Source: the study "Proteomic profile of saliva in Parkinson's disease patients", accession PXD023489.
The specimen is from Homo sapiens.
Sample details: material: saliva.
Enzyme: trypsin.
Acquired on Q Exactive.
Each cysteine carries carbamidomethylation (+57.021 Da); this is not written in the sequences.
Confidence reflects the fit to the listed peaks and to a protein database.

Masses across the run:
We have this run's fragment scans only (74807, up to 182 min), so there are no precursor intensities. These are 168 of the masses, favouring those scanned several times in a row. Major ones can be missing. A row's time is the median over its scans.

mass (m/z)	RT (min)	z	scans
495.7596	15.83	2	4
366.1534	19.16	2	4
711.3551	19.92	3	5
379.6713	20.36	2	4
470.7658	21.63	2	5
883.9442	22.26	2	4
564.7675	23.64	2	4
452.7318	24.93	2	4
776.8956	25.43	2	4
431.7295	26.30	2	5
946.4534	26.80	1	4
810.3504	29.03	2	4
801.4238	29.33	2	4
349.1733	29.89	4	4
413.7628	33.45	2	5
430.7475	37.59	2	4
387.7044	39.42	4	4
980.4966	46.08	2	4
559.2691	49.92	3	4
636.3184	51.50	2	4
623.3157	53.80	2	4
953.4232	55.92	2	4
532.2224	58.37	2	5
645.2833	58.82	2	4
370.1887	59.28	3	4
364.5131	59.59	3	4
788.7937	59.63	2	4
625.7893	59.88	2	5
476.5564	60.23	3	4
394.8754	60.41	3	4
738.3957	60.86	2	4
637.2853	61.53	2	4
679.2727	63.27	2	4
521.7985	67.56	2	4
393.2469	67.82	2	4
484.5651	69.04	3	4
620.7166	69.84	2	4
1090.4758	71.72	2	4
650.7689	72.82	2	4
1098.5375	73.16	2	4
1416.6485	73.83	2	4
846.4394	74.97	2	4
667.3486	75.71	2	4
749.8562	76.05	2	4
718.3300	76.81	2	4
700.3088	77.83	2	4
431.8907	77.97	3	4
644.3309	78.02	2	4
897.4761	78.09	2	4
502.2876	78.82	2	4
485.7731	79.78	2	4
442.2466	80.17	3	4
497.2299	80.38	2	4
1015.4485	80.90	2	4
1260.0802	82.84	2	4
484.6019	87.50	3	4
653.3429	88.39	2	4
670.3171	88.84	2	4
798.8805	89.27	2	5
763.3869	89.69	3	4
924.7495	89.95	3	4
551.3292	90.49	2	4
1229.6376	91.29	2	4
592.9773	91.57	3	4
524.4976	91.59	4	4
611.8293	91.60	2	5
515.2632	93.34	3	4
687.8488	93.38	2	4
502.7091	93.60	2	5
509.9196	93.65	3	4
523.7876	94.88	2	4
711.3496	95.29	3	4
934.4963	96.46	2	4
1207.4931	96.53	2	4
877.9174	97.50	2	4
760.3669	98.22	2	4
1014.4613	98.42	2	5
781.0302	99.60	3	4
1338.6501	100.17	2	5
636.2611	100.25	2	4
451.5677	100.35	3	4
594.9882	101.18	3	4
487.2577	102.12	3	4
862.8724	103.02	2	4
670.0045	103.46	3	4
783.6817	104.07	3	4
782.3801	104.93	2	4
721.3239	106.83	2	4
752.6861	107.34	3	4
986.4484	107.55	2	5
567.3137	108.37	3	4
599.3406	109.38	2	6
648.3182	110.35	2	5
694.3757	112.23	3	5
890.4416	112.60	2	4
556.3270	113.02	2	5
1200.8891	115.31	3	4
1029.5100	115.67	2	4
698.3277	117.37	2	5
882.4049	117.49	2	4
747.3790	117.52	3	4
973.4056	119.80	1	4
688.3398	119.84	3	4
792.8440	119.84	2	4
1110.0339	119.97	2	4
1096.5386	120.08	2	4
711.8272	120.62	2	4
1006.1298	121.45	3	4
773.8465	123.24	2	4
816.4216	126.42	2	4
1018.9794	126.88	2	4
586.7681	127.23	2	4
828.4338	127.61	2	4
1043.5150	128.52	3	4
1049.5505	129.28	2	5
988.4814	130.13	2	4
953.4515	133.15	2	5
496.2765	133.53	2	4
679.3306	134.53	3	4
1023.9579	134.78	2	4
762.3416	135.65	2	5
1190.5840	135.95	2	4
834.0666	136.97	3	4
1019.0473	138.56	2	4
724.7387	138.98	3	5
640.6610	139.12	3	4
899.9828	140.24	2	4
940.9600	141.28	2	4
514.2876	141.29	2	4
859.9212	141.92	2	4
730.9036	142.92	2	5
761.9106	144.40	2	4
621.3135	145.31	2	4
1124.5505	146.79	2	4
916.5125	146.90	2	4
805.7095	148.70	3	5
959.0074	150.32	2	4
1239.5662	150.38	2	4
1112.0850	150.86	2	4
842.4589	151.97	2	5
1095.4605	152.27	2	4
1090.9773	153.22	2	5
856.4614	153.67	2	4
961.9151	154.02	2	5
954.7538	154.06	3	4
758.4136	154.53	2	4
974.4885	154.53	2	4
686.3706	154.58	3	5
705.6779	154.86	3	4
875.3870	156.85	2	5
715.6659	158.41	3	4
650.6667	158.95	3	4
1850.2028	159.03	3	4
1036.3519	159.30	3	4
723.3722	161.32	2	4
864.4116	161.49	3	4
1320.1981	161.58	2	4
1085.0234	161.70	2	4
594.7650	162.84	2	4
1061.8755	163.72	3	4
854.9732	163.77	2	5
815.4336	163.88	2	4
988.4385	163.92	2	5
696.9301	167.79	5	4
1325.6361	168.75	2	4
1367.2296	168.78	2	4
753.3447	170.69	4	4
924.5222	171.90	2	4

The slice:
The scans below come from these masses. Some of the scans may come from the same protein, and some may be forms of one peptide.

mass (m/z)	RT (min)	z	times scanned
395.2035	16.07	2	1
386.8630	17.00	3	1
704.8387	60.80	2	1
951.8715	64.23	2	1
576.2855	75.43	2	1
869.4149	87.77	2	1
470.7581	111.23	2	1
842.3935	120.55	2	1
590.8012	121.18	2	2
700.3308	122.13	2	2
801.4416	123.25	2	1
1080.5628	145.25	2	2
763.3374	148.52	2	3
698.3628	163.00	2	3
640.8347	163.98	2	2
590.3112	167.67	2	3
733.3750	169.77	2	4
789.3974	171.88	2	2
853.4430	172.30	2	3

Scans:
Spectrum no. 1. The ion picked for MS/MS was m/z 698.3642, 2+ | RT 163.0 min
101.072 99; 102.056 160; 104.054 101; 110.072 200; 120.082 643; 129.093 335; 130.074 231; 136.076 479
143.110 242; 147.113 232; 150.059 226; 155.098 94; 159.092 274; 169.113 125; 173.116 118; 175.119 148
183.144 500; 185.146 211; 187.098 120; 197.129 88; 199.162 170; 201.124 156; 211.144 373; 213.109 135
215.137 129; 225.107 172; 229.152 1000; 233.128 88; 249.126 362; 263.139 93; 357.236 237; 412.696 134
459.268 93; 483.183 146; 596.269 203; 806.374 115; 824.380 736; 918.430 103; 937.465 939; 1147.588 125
Ions assigned: nothing assigned
Candidate: unassigned

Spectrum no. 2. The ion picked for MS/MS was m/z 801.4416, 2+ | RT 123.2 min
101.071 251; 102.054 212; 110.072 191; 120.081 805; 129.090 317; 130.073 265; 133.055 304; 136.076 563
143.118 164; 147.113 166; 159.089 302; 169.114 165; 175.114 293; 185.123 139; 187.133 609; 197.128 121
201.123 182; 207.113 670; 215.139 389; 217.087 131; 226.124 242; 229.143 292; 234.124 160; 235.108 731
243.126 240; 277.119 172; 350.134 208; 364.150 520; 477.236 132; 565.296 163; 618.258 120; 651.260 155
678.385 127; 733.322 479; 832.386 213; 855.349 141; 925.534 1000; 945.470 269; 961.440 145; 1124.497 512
Ions assigned: [(101.071, "Q immonium"), (102.054, "E immonium"), (120.081, "F immonium"), (147.113, "y1"), (197.128, "b2-H2O"), (215.139, "b2"), (350.134, "internal SFD"), (565.296, "internal PPQEI"), (678.385, "internal PPQEIL"), (925.534, "y8")]
Candidate: TISFDIPPQEILTK, probability 0.60

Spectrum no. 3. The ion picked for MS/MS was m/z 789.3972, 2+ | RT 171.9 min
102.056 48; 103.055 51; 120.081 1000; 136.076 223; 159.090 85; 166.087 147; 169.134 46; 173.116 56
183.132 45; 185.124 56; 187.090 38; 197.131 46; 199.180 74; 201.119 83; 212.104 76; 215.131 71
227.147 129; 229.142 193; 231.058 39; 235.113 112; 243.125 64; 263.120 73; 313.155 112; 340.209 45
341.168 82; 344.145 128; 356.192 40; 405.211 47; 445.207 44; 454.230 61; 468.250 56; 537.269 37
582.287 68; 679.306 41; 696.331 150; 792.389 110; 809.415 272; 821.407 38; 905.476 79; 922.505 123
Ions assigned: [(102.056, "E immonium"), (120.081, "F immonium"), (166.087, "y1"), (212.104, "b2"), (313.155, "y2"), (344.145, "internal LDD"), (356.192, "internal LQN"), (454.230, "b4"), (582.287, "b5"), (679.306, "b6-NH3"), (696.331, "b6"), (792.389, "b7-NH3"), (809.415, "b7"), (905.476, "b8-NH3"), (922.505, "b8")]
Candidate: NPELQNLLLDDFF, probability 0.99

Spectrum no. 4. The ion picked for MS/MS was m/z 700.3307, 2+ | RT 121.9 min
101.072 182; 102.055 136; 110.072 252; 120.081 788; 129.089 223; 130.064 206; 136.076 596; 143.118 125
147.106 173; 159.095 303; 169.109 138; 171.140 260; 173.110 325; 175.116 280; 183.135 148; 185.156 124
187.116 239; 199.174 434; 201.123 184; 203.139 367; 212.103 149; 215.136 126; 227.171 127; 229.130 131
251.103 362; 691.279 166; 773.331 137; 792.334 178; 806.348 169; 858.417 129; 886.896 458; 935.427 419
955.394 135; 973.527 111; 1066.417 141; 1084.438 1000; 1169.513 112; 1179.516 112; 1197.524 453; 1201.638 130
Ions assigned: [(102.055, "E immonium"), (110.072, "H immonium"), (120.081, "F immonium"), (136.076, "Y immonium"), (203.139, "y2"), (251.103, "a2"), (691.279, "b6"), (792.334, "b7"), (955.394, "b8"), (1084.438, "b9"), (1179.516, "b10-H2O"), (1197.524, "b10")]
Candidate: DYFGAHTYELLA, probability 0.85

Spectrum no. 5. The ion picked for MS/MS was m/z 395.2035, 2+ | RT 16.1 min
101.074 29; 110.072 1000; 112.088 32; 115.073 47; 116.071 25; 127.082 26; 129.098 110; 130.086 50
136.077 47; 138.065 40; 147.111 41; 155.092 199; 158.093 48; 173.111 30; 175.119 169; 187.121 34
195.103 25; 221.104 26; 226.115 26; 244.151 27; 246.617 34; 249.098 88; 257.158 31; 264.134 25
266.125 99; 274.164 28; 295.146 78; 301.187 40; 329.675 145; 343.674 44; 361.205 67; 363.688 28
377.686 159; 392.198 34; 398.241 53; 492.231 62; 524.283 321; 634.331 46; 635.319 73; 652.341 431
Ions assigned: [(110.072, "H immonium"), (112.088, "R-NH3 immonium"), (136.077, "Y immonium"), (158.093, "y1-NH3"), (175.119, "y1"), (257.158, "y2-NH3"), (266.125, "b3"), (524.283, "y4"), (634.331, "y6-H2O"), (635.319, "y6-NH3"), (652.341, "y6")]
Candidate: HAGYSVR, probability 0.70

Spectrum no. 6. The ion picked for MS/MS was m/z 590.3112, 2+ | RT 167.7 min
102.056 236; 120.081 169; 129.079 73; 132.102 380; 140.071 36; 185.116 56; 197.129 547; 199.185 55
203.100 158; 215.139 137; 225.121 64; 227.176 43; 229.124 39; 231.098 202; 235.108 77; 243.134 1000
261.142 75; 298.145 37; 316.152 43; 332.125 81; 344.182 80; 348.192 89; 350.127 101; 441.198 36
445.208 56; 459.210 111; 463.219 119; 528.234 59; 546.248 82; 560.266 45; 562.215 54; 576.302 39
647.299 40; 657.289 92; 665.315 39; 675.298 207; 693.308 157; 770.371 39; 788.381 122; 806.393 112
Ions assigned: [(102.056, "E immonium"), (120.081, "F immonium"), (132.102, "y1"), (203.100, "a2"), (227.176, "internal LI"), (231.098, "b2"), (235.108, "internal SF"), (243.134, "y2-H2O"), (261.142, "y2"), (316.152, "internal LDS"), (344.182, "b3"), (348.192, "internal SFL"), (441.198, "b4-H2O"), (459.210, "b4"), (463.219, "internal LDSF"), (528.234, "b5-H2O"), (546.248, "b5"), (665.315, "a6"), (675.298, "b6-H2O"), (693.308, "b6"), (788.381, "b7-H2O"), (806.393, "b7")]
Candidate: TELDSFLIEI, probability 0.99

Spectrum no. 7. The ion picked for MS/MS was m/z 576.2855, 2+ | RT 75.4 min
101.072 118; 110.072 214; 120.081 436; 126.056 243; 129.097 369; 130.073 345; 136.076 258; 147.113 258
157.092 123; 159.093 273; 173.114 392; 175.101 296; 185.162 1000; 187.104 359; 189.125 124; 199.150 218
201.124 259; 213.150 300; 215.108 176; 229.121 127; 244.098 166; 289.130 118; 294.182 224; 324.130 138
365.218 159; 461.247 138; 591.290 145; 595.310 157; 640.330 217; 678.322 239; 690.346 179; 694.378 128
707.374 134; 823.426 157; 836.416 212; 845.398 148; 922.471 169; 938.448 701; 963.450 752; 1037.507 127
Ions assigned: [(110.072, "H immonium"), (189.125, "y2"), (324.130, "b3"), (591.290, "b6"), (678.322, "b7"), (963.450, "b10")]
Candidate: GEHPGLSIGDVA, probability 0.60

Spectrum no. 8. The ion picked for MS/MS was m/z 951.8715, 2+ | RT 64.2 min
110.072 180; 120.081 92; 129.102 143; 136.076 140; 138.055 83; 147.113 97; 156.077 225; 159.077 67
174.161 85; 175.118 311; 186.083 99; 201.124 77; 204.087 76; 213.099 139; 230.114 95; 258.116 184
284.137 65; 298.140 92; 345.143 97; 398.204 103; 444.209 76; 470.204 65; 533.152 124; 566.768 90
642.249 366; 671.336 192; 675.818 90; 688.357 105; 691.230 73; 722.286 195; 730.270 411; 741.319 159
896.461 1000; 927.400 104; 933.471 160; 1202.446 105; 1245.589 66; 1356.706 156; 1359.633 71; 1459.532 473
Ions assigned: [(110.072, "H immonium"), (129.102, "a2"), (156.077, "y1"), (213.099, "y2"), (284.137, "y3"), (345.143, "internal GTGE"), (444.209, "b5"), (470.204, "y5"), (533.152, "internal PCCD"), (642.249, "y7"), (730.270, "y13^2"), (741.319, "y8"), (927.400, "y9"), (1202.446, "y11"), (1459.532, "y13")]
Candidate: VGTGEPCCDWVGDEGAGH, probability 0.99

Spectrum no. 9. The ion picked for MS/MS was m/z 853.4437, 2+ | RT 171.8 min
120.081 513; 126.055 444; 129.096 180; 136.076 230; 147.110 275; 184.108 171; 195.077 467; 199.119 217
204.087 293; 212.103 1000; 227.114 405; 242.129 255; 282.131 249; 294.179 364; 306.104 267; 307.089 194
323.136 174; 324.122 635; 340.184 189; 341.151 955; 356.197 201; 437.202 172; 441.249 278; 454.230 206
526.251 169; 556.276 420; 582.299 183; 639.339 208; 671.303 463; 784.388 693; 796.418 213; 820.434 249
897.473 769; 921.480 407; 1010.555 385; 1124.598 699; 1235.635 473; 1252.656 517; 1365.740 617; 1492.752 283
Relative to scan 3, this peptide measures about 128.09 Da heavier. The peaks in common include scan 3's b2 and b4. Moved by the same mass: that scan's y1 to 294.179 (y2 here), y2 to 441.249 (y3 here).
Ions assigned: [(120.081, "F immonium"), (147.110, "y1"), (184.108, "a2"), (195.077, "b2-NH3"), (212.103, "b2"), (294.179, "y2"), (323.136, "b3-H2O"), (324.122, "b3-NH3"), (340.184, "internal PEL"), (437.202, "b4-NH3"), (441.249, "y3"), (454.230, "b4"), (556.276, "y4"), (671.303, "y5"), (784.388, "y6"), (796.418, "y13^2"), (897.473, "y7"), (1010.555, "y8"), (1124.598, "y9"), (1235.635, "y10-NH3"), (1252.656, "y10"), (1365.740, "y11")]
Candidate: NPELQNLLLDDFFK, probability 0.99

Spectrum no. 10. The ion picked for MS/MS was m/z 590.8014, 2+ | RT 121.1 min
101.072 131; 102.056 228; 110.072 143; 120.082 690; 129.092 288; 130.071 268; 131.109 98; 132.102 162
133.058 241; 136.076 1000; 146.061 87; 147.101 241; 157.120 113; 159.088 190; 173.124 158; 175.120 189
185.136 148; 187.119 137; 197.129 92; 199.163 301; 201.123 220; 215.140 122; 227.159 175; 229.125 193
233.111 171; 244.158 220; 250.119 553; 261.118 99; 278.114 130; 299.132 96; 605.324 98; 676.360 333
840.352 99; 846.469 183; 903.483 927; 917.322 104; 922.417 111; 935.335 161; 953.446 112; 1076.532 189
Ions assigned: [(136.076, "Y immonium"), (175.120, "y1"), (250.119, "a2"), (278.114, "b2"), (605.324, "y4"), (676.360, "y5"), (846.469, "y7"), (903.483, "y8")]
Candidate: NYGGIALMWR, probability 0.99

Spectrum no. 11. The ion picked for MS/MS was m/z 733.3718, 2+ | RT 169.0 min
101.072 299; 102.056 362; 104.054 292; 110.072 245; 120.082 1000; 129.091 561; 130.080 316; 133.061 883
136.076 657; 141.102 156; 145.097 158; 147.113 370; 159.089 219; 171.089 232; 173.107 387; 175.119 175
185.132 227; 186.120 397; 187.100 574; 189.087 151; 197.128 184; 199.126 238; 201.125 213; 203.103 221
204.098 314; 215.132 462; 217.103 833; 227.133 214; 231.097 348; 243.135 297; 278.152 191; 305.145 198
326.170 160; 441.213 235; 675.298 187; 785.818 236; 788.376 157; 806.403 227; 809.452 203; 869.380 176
Ions assigned: [(102.056, "E immonium"), (120.082, "F immonium"), (133.061, "y1"), (203.103, "a2"), (204.098, "y2"), (231.097, "b2"), (305.145, "y3"), (326.170, "b3-H2O"), (675.298, "b6-H2O"), (788.376, "b7-H2O"), (806.403, "b7")]
Candidate: TELDSFLIEITAN, probability 0.75

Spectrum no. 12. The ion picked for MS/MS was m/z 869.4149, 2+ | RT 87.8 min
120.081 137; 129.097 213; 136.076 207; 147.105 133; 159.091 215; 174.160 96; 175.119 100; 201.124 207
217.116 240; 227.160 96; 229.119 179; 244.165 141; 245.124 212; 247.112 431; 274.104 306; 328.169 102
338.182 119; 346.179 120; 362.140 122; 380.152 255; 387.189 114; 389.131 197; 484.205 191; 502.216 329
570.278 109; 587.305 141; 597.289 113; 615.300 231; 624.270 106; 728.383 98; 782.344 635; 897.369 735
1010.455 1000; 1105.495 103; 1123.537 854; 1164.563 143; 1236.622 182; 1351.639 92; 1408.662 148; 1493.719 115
Ions assigned: [(136.076, "Y immonium"), (175.119, "y1"), (201.124, "a2"), (229.119, "b2"), (274.104, "internal DTG"), (338.182, "y2"), (387.189, "b4"), (389.131, "internal DTGD"), (484.205, "b5-H2O"), (502.216, "b5"), (587.305, "a6"), (597.289, "b6-H2O"), (615.300, "b6"), (728.383, "b7"), (782.344, "y7"), (897.369, "y8"), (1010.455, "y9"), (1123.537, "y10"), (1236.622, "y11"), (1351.639, "y12"), (1408.662, "y13")]
Candidate: LDTGDIIIDGGNSEYR, probability 0.99

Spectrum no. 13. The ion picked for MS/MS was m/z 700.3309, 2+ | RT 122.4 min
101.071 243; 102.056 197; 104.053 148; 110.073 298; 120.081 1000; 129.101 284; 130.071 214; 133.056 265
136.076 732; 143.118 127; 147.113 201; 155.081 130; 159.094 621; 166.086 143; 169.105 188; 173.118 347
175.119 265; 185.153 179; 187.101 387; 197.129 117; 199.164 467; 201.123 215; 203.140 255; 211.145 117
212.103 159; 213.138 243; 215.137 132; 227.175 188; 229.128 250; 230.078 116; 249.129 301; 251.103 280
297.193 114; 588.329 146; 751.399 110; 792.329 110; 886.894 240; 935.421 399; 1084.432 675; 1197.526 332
Ions assigned: [(102.056, "E immonium"), (110.073, "H immonium"), (120.081, "F immonium"), (136.076, "Y immonium"), (203.140, "y2"), (251.103, "a2"), (792.329, "b7"), (1084.432, "b9"), (1197.526, "b10")]
Candidate: DYFGAHTYELLA, probability 0.35

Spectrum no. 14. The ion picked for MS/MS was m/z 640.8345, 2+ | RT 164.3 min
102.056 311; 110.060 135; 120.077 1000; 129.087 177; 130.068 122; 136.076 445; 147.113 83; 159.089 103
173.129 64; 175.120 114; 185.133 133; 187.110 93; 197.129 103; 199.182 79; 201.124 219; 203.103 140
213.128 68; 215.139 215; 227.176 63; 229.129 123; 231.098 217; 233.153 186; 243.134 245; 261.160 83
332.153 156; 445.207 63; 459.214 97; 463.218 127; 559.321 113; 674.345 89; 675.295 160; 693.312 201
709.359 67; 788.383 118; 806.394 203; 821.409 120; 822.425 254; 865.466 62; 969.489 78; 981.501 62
Compared with scan 6, this peptide measures about 101.05 Da heavier. Shared peaks include that scan's b2, b4, b6 and b7. Shifted by that mass: scan 6's y1 to 233.153 (y2 here).
Ions assigned: [(102.056, "y1-H2O"), (203.103, "a2"), (215.139, "y2-H2O"), (231.098, "b2"), (233.153, "y2"), (459.214, "b4"), (463.218, "internal LDSF"), (675.295, "b6-H2O"), (693.312, "b6"), (788.383, "b7-H2O"), (806.394, "b7")]
Candidate: TELDSFLIEIT, probability 0.99

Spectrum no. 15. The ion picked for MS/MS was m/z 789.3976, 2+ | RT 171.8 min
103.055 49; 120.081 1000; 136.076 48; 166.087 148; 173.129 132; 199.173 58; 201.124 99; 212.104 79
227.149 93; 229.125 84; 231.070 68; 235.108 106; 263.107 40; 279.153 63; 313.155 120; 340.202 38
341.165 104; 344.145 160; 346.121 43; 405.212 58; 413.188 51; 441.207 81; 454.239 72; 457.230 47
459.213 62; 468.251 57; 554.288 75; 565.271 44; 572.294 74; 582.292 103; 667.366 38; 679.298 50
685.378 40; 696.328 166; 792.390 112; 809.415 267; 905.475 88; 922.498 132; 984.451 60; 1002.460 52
Same precursor as scan 3 and at about the same time. The peaks in common include that scan's b2, b5, b6, b7, b8, y1 and y2.
Ions assigned: [(120.081, "F immonium"), (166.087, "y1"), (212.104, "b2"), (313.155, "y2"), (344.145, "internal LDD"), (457.230, "internal LLDD"), (582.292, "b5"), (679.298, "b6-NH3"), (696.328, "b6"), (792.390, "b7-NH3"), (809.415, "b7"), (905.475, "b8-NH3"), (922.498, "b8")]
Candidate: NPELQNLLLDDFF, probability 0.99

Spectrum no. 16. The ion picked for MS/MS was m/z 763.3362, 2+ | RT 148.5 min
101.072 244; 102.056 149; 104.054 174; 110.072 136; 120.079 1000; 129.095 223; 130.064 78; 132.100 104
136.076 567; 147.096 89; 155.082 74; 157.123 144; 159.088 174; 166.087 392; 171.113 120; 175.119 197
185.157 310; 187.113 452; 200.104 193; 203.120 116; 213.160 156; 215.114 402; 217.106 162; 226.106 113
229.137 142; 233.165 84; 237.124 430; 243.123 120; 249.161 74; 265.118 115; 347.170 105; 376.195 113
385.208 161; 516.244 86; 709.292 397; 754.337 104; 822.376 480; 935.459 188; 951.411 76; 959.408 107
Ions assigned: [(101.072, "Q immonium"), (102.056, "E immonium"), (104.054, "M immonium"), (120.079, "F immonium"), (166.087, "y1"), (237.124, "y2"), (347.170, "y3-H2O"), (385.208, "b4"), (516.244, "b5"), (754.337, "prec-H2O^2"), (959.408, "b9")]
Candidate: DVLGMAQDEMAQAF, probability 0.85

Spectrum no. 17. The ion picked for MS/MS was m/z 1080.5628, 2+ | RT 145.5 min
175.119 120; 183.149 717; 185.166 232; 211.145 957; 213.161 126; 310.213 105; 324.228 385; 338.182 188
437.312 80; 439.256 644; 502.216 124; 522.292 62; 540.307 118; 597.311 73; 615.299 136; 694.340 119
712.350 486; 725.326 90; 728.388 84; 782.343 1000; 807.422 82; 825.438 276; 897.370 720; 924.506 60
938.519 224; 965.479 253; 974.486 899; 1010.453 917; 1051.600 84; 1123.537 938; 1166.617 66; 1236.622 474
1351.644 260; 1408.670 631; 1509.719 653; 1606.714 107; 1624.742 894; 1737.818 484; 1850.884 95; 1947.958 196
Against scan 12, the neutral mass is about 422.30 Da heavier. Shared peaks include that scan's y2, y7, y8, y9, y10, y11, y12 and y13. Shifted by that mass: that scan's b5 to 924.506 (b9 here).
Ions assigned: [(175.119, "y1"), (183.149, "internal PL-CO"), (185.166, "a2"), (211.145, "internal PL"), (213.161, "b2"), (310.213, "b3"), (324.228, "internal PLL"), (338.182, "y2"), (439.256, "internal PLLD"), (725.326, "y6"), (782.343, "y7"), (897.370, "y8"), (924.506, "b9"), (965.479, "y18-H2O^2"), (974.486, "y18^2"), (1010.453, "y9"), (1123.537, "y10"), (1236.622, "y11"), (1351.644, "y12"), (1408.670, "y13"), (1509.719, "y14"), (1624.742, "y15"), (1737.818, "y16"), (1947.958, "y18")]
Candidate: LVPLLDTGDIIIDGGNSEYR, probability 0.99

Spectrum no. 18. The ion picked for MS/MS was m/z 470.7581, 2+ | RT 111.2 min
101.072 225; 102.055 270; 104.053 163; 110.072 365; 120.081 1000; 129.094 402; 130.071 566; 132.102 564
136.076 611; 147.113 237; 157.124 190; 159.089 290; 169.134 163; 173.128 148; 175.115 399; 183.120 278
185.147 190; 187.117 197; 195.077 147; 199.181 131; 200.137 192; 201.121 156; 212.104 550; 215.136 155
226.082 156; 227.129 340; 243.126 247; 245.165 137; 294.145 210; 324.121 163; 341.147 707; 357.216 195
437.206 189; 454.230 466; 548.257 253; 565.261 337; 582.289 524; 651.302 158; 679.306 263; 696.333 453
Against scan 3, the neutral mass is about 637.28 Da lighter. Shared peaks include scan 3's b2, b4, b5 and b6.
Ions assigned: [(101.072, "Q immonium"), (102.055, "E immonium"), (132.102, "y1"), (195.077, "b2-NH3"), (212.104, "b2"), (324.121, "b3-NH3"), (341.147, "b3"), (437.206, "b4-NH3"), (454.230, "b4"), (565.261, "b5-NH3"), (582.289, "b5"), (679.306, "b6-NH3"), (696.333, "b6")]
Candidate: NPELQNLL, probability 0.99

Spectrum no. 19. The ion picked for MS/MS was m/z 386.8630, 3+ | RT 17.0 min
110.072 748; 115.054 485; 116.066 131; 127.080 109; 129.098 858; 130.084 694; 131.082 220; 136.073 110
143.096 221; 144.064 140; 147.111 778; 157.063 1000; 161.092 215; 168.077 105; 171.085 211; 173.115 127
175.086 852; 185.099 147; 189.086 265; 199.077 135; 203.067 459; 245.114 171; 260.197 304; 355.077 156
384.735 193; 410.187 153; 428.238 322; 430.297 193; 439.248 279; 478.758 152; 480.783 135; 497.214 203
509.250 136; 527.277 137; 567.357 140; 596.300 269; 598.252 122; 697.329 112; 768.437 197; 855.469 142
Ions assigned: [(110.072, "H immonium"), (147.111, "y1"), (203.067, "b2"), (260.197, "y2"), (428.238, "y8^2"), (430.297, "y4"), (478.758, "y9^2"), (527.277, "y10-H2O^2"), (567.357, "y5"), (768.437, "y7"), (855.469, "y8")]
Candidate: SDTSSNHAVLK, probability 0.99

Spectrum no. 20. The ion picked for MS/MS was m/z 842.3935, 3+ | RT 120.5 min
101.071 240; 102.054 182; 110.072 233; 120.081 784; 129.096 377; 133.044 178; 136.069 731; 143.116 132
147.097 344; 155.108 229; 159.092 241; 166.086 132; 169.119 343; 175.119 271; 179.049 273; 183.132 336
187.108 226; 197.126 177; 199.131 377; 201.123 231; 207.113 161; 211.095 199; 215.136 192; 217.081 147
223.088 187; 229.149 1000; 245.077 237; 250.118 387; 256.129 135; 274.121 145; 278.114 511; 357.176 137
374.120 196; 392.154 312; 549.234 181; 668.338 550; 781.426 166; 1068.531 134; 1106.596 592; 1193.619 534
Ions assigned: nothing assigned
Candidate: unknown

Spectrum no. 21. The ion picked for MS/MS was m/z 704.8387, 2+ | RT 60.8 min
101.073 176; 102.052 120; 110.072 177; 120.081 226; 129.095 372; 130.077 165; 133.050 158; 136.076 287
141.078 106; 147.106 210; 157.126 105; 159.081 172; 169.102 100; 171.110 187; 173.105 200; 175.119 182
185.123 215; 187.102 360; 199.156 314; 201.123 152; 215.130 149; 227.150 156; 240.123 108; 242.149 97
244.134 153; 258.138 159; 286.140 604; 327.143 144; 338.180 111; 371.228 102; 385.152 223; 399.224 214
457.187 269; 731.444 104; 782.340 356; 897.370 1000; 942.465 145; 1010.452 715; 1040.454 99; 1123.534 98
Against scan 12, the neutral mass is about 329.15 Da lighter. Shared peaks include that scan's y1, y2, y7, y8, y9 and y10. Shifted by that mass: that scan's b6 to 286.140 (b3 here), b7 to 399.224 (b4 here).
Ions assigned: [(136.076, "Y immonium"), (175.119, "y1"), (286.140, "b3"), (338.180, "y2"), (371.228, "a4"), (399.224, "b4"), (782.340, "y7"), (897.370, "y8"), (942.465, "b10"), (1010.452, "y9"), (1123.534, "y10")]
Candidate: GDIIIDGGNSEYR, probability 0.99

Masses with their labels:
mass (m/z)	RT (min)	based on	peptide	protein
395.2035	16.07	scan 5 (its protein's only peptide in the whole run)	HAGYSVR (uncertain)	HIPK2, if the peptide is right (rests on one peptide)
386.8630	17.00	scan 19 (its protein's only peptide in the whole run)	SDTSSNHAVLK	C1QTNF3 (rests on one peptide)
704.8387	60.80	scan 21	GDIIIDGGNSEYR	PGD
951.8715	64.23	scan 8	VGTGEPCCDWVGDEGAGH	PGD
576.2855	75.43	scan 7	GEHPGLSIGDVA (uncertain)	HMGB1 (or a close relative), if the peptide is right
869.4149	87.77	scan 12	LDTGDIIIDGGNSEYR	PGD
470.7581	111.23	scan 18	NPELQNLL	PGD
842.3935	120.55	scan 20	unknown	-
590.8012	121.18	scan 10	NYGGIALMWR	PGD
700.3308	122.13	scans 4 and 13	DYFGAHTYELLA	PGD
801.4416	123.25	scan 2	TISFDIPPQEILTK (uncertain)	STOM, if the peptide is right
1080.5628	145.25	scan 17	LVPLLDTGDIIIDGGNSEYR	PGD
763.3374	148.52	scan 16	DVLGMAQDEMAQAF	PGD
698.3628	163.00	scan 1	unknown	-
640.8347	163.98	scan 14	TELDSFLIEIT	PGD
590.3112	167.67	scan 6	TELDSFLIEI	PGD
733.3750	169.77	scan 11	TELDSFLIEITAN (uncertain)	PGD, if the peptide is right
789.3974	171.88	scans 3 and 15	NPELQNLLLDDFF	PGD
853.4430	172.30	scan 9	NPELQNLLLDDFFK	PGD

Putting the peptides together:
- Scans 3, 4, 6, 8, 9, 10, 12, 14, 15, 16, 17, 18 and 21: 12 peptides of 6-phosphogluconate dehydrogenase, decarboxylating (PGD, P52209). These scans cover residues 88-107, 164-181, 207-220, 226-236, 354-363, 383-396 and 448-459 of its 483 residues. Scans 11 and 13 may belong here too.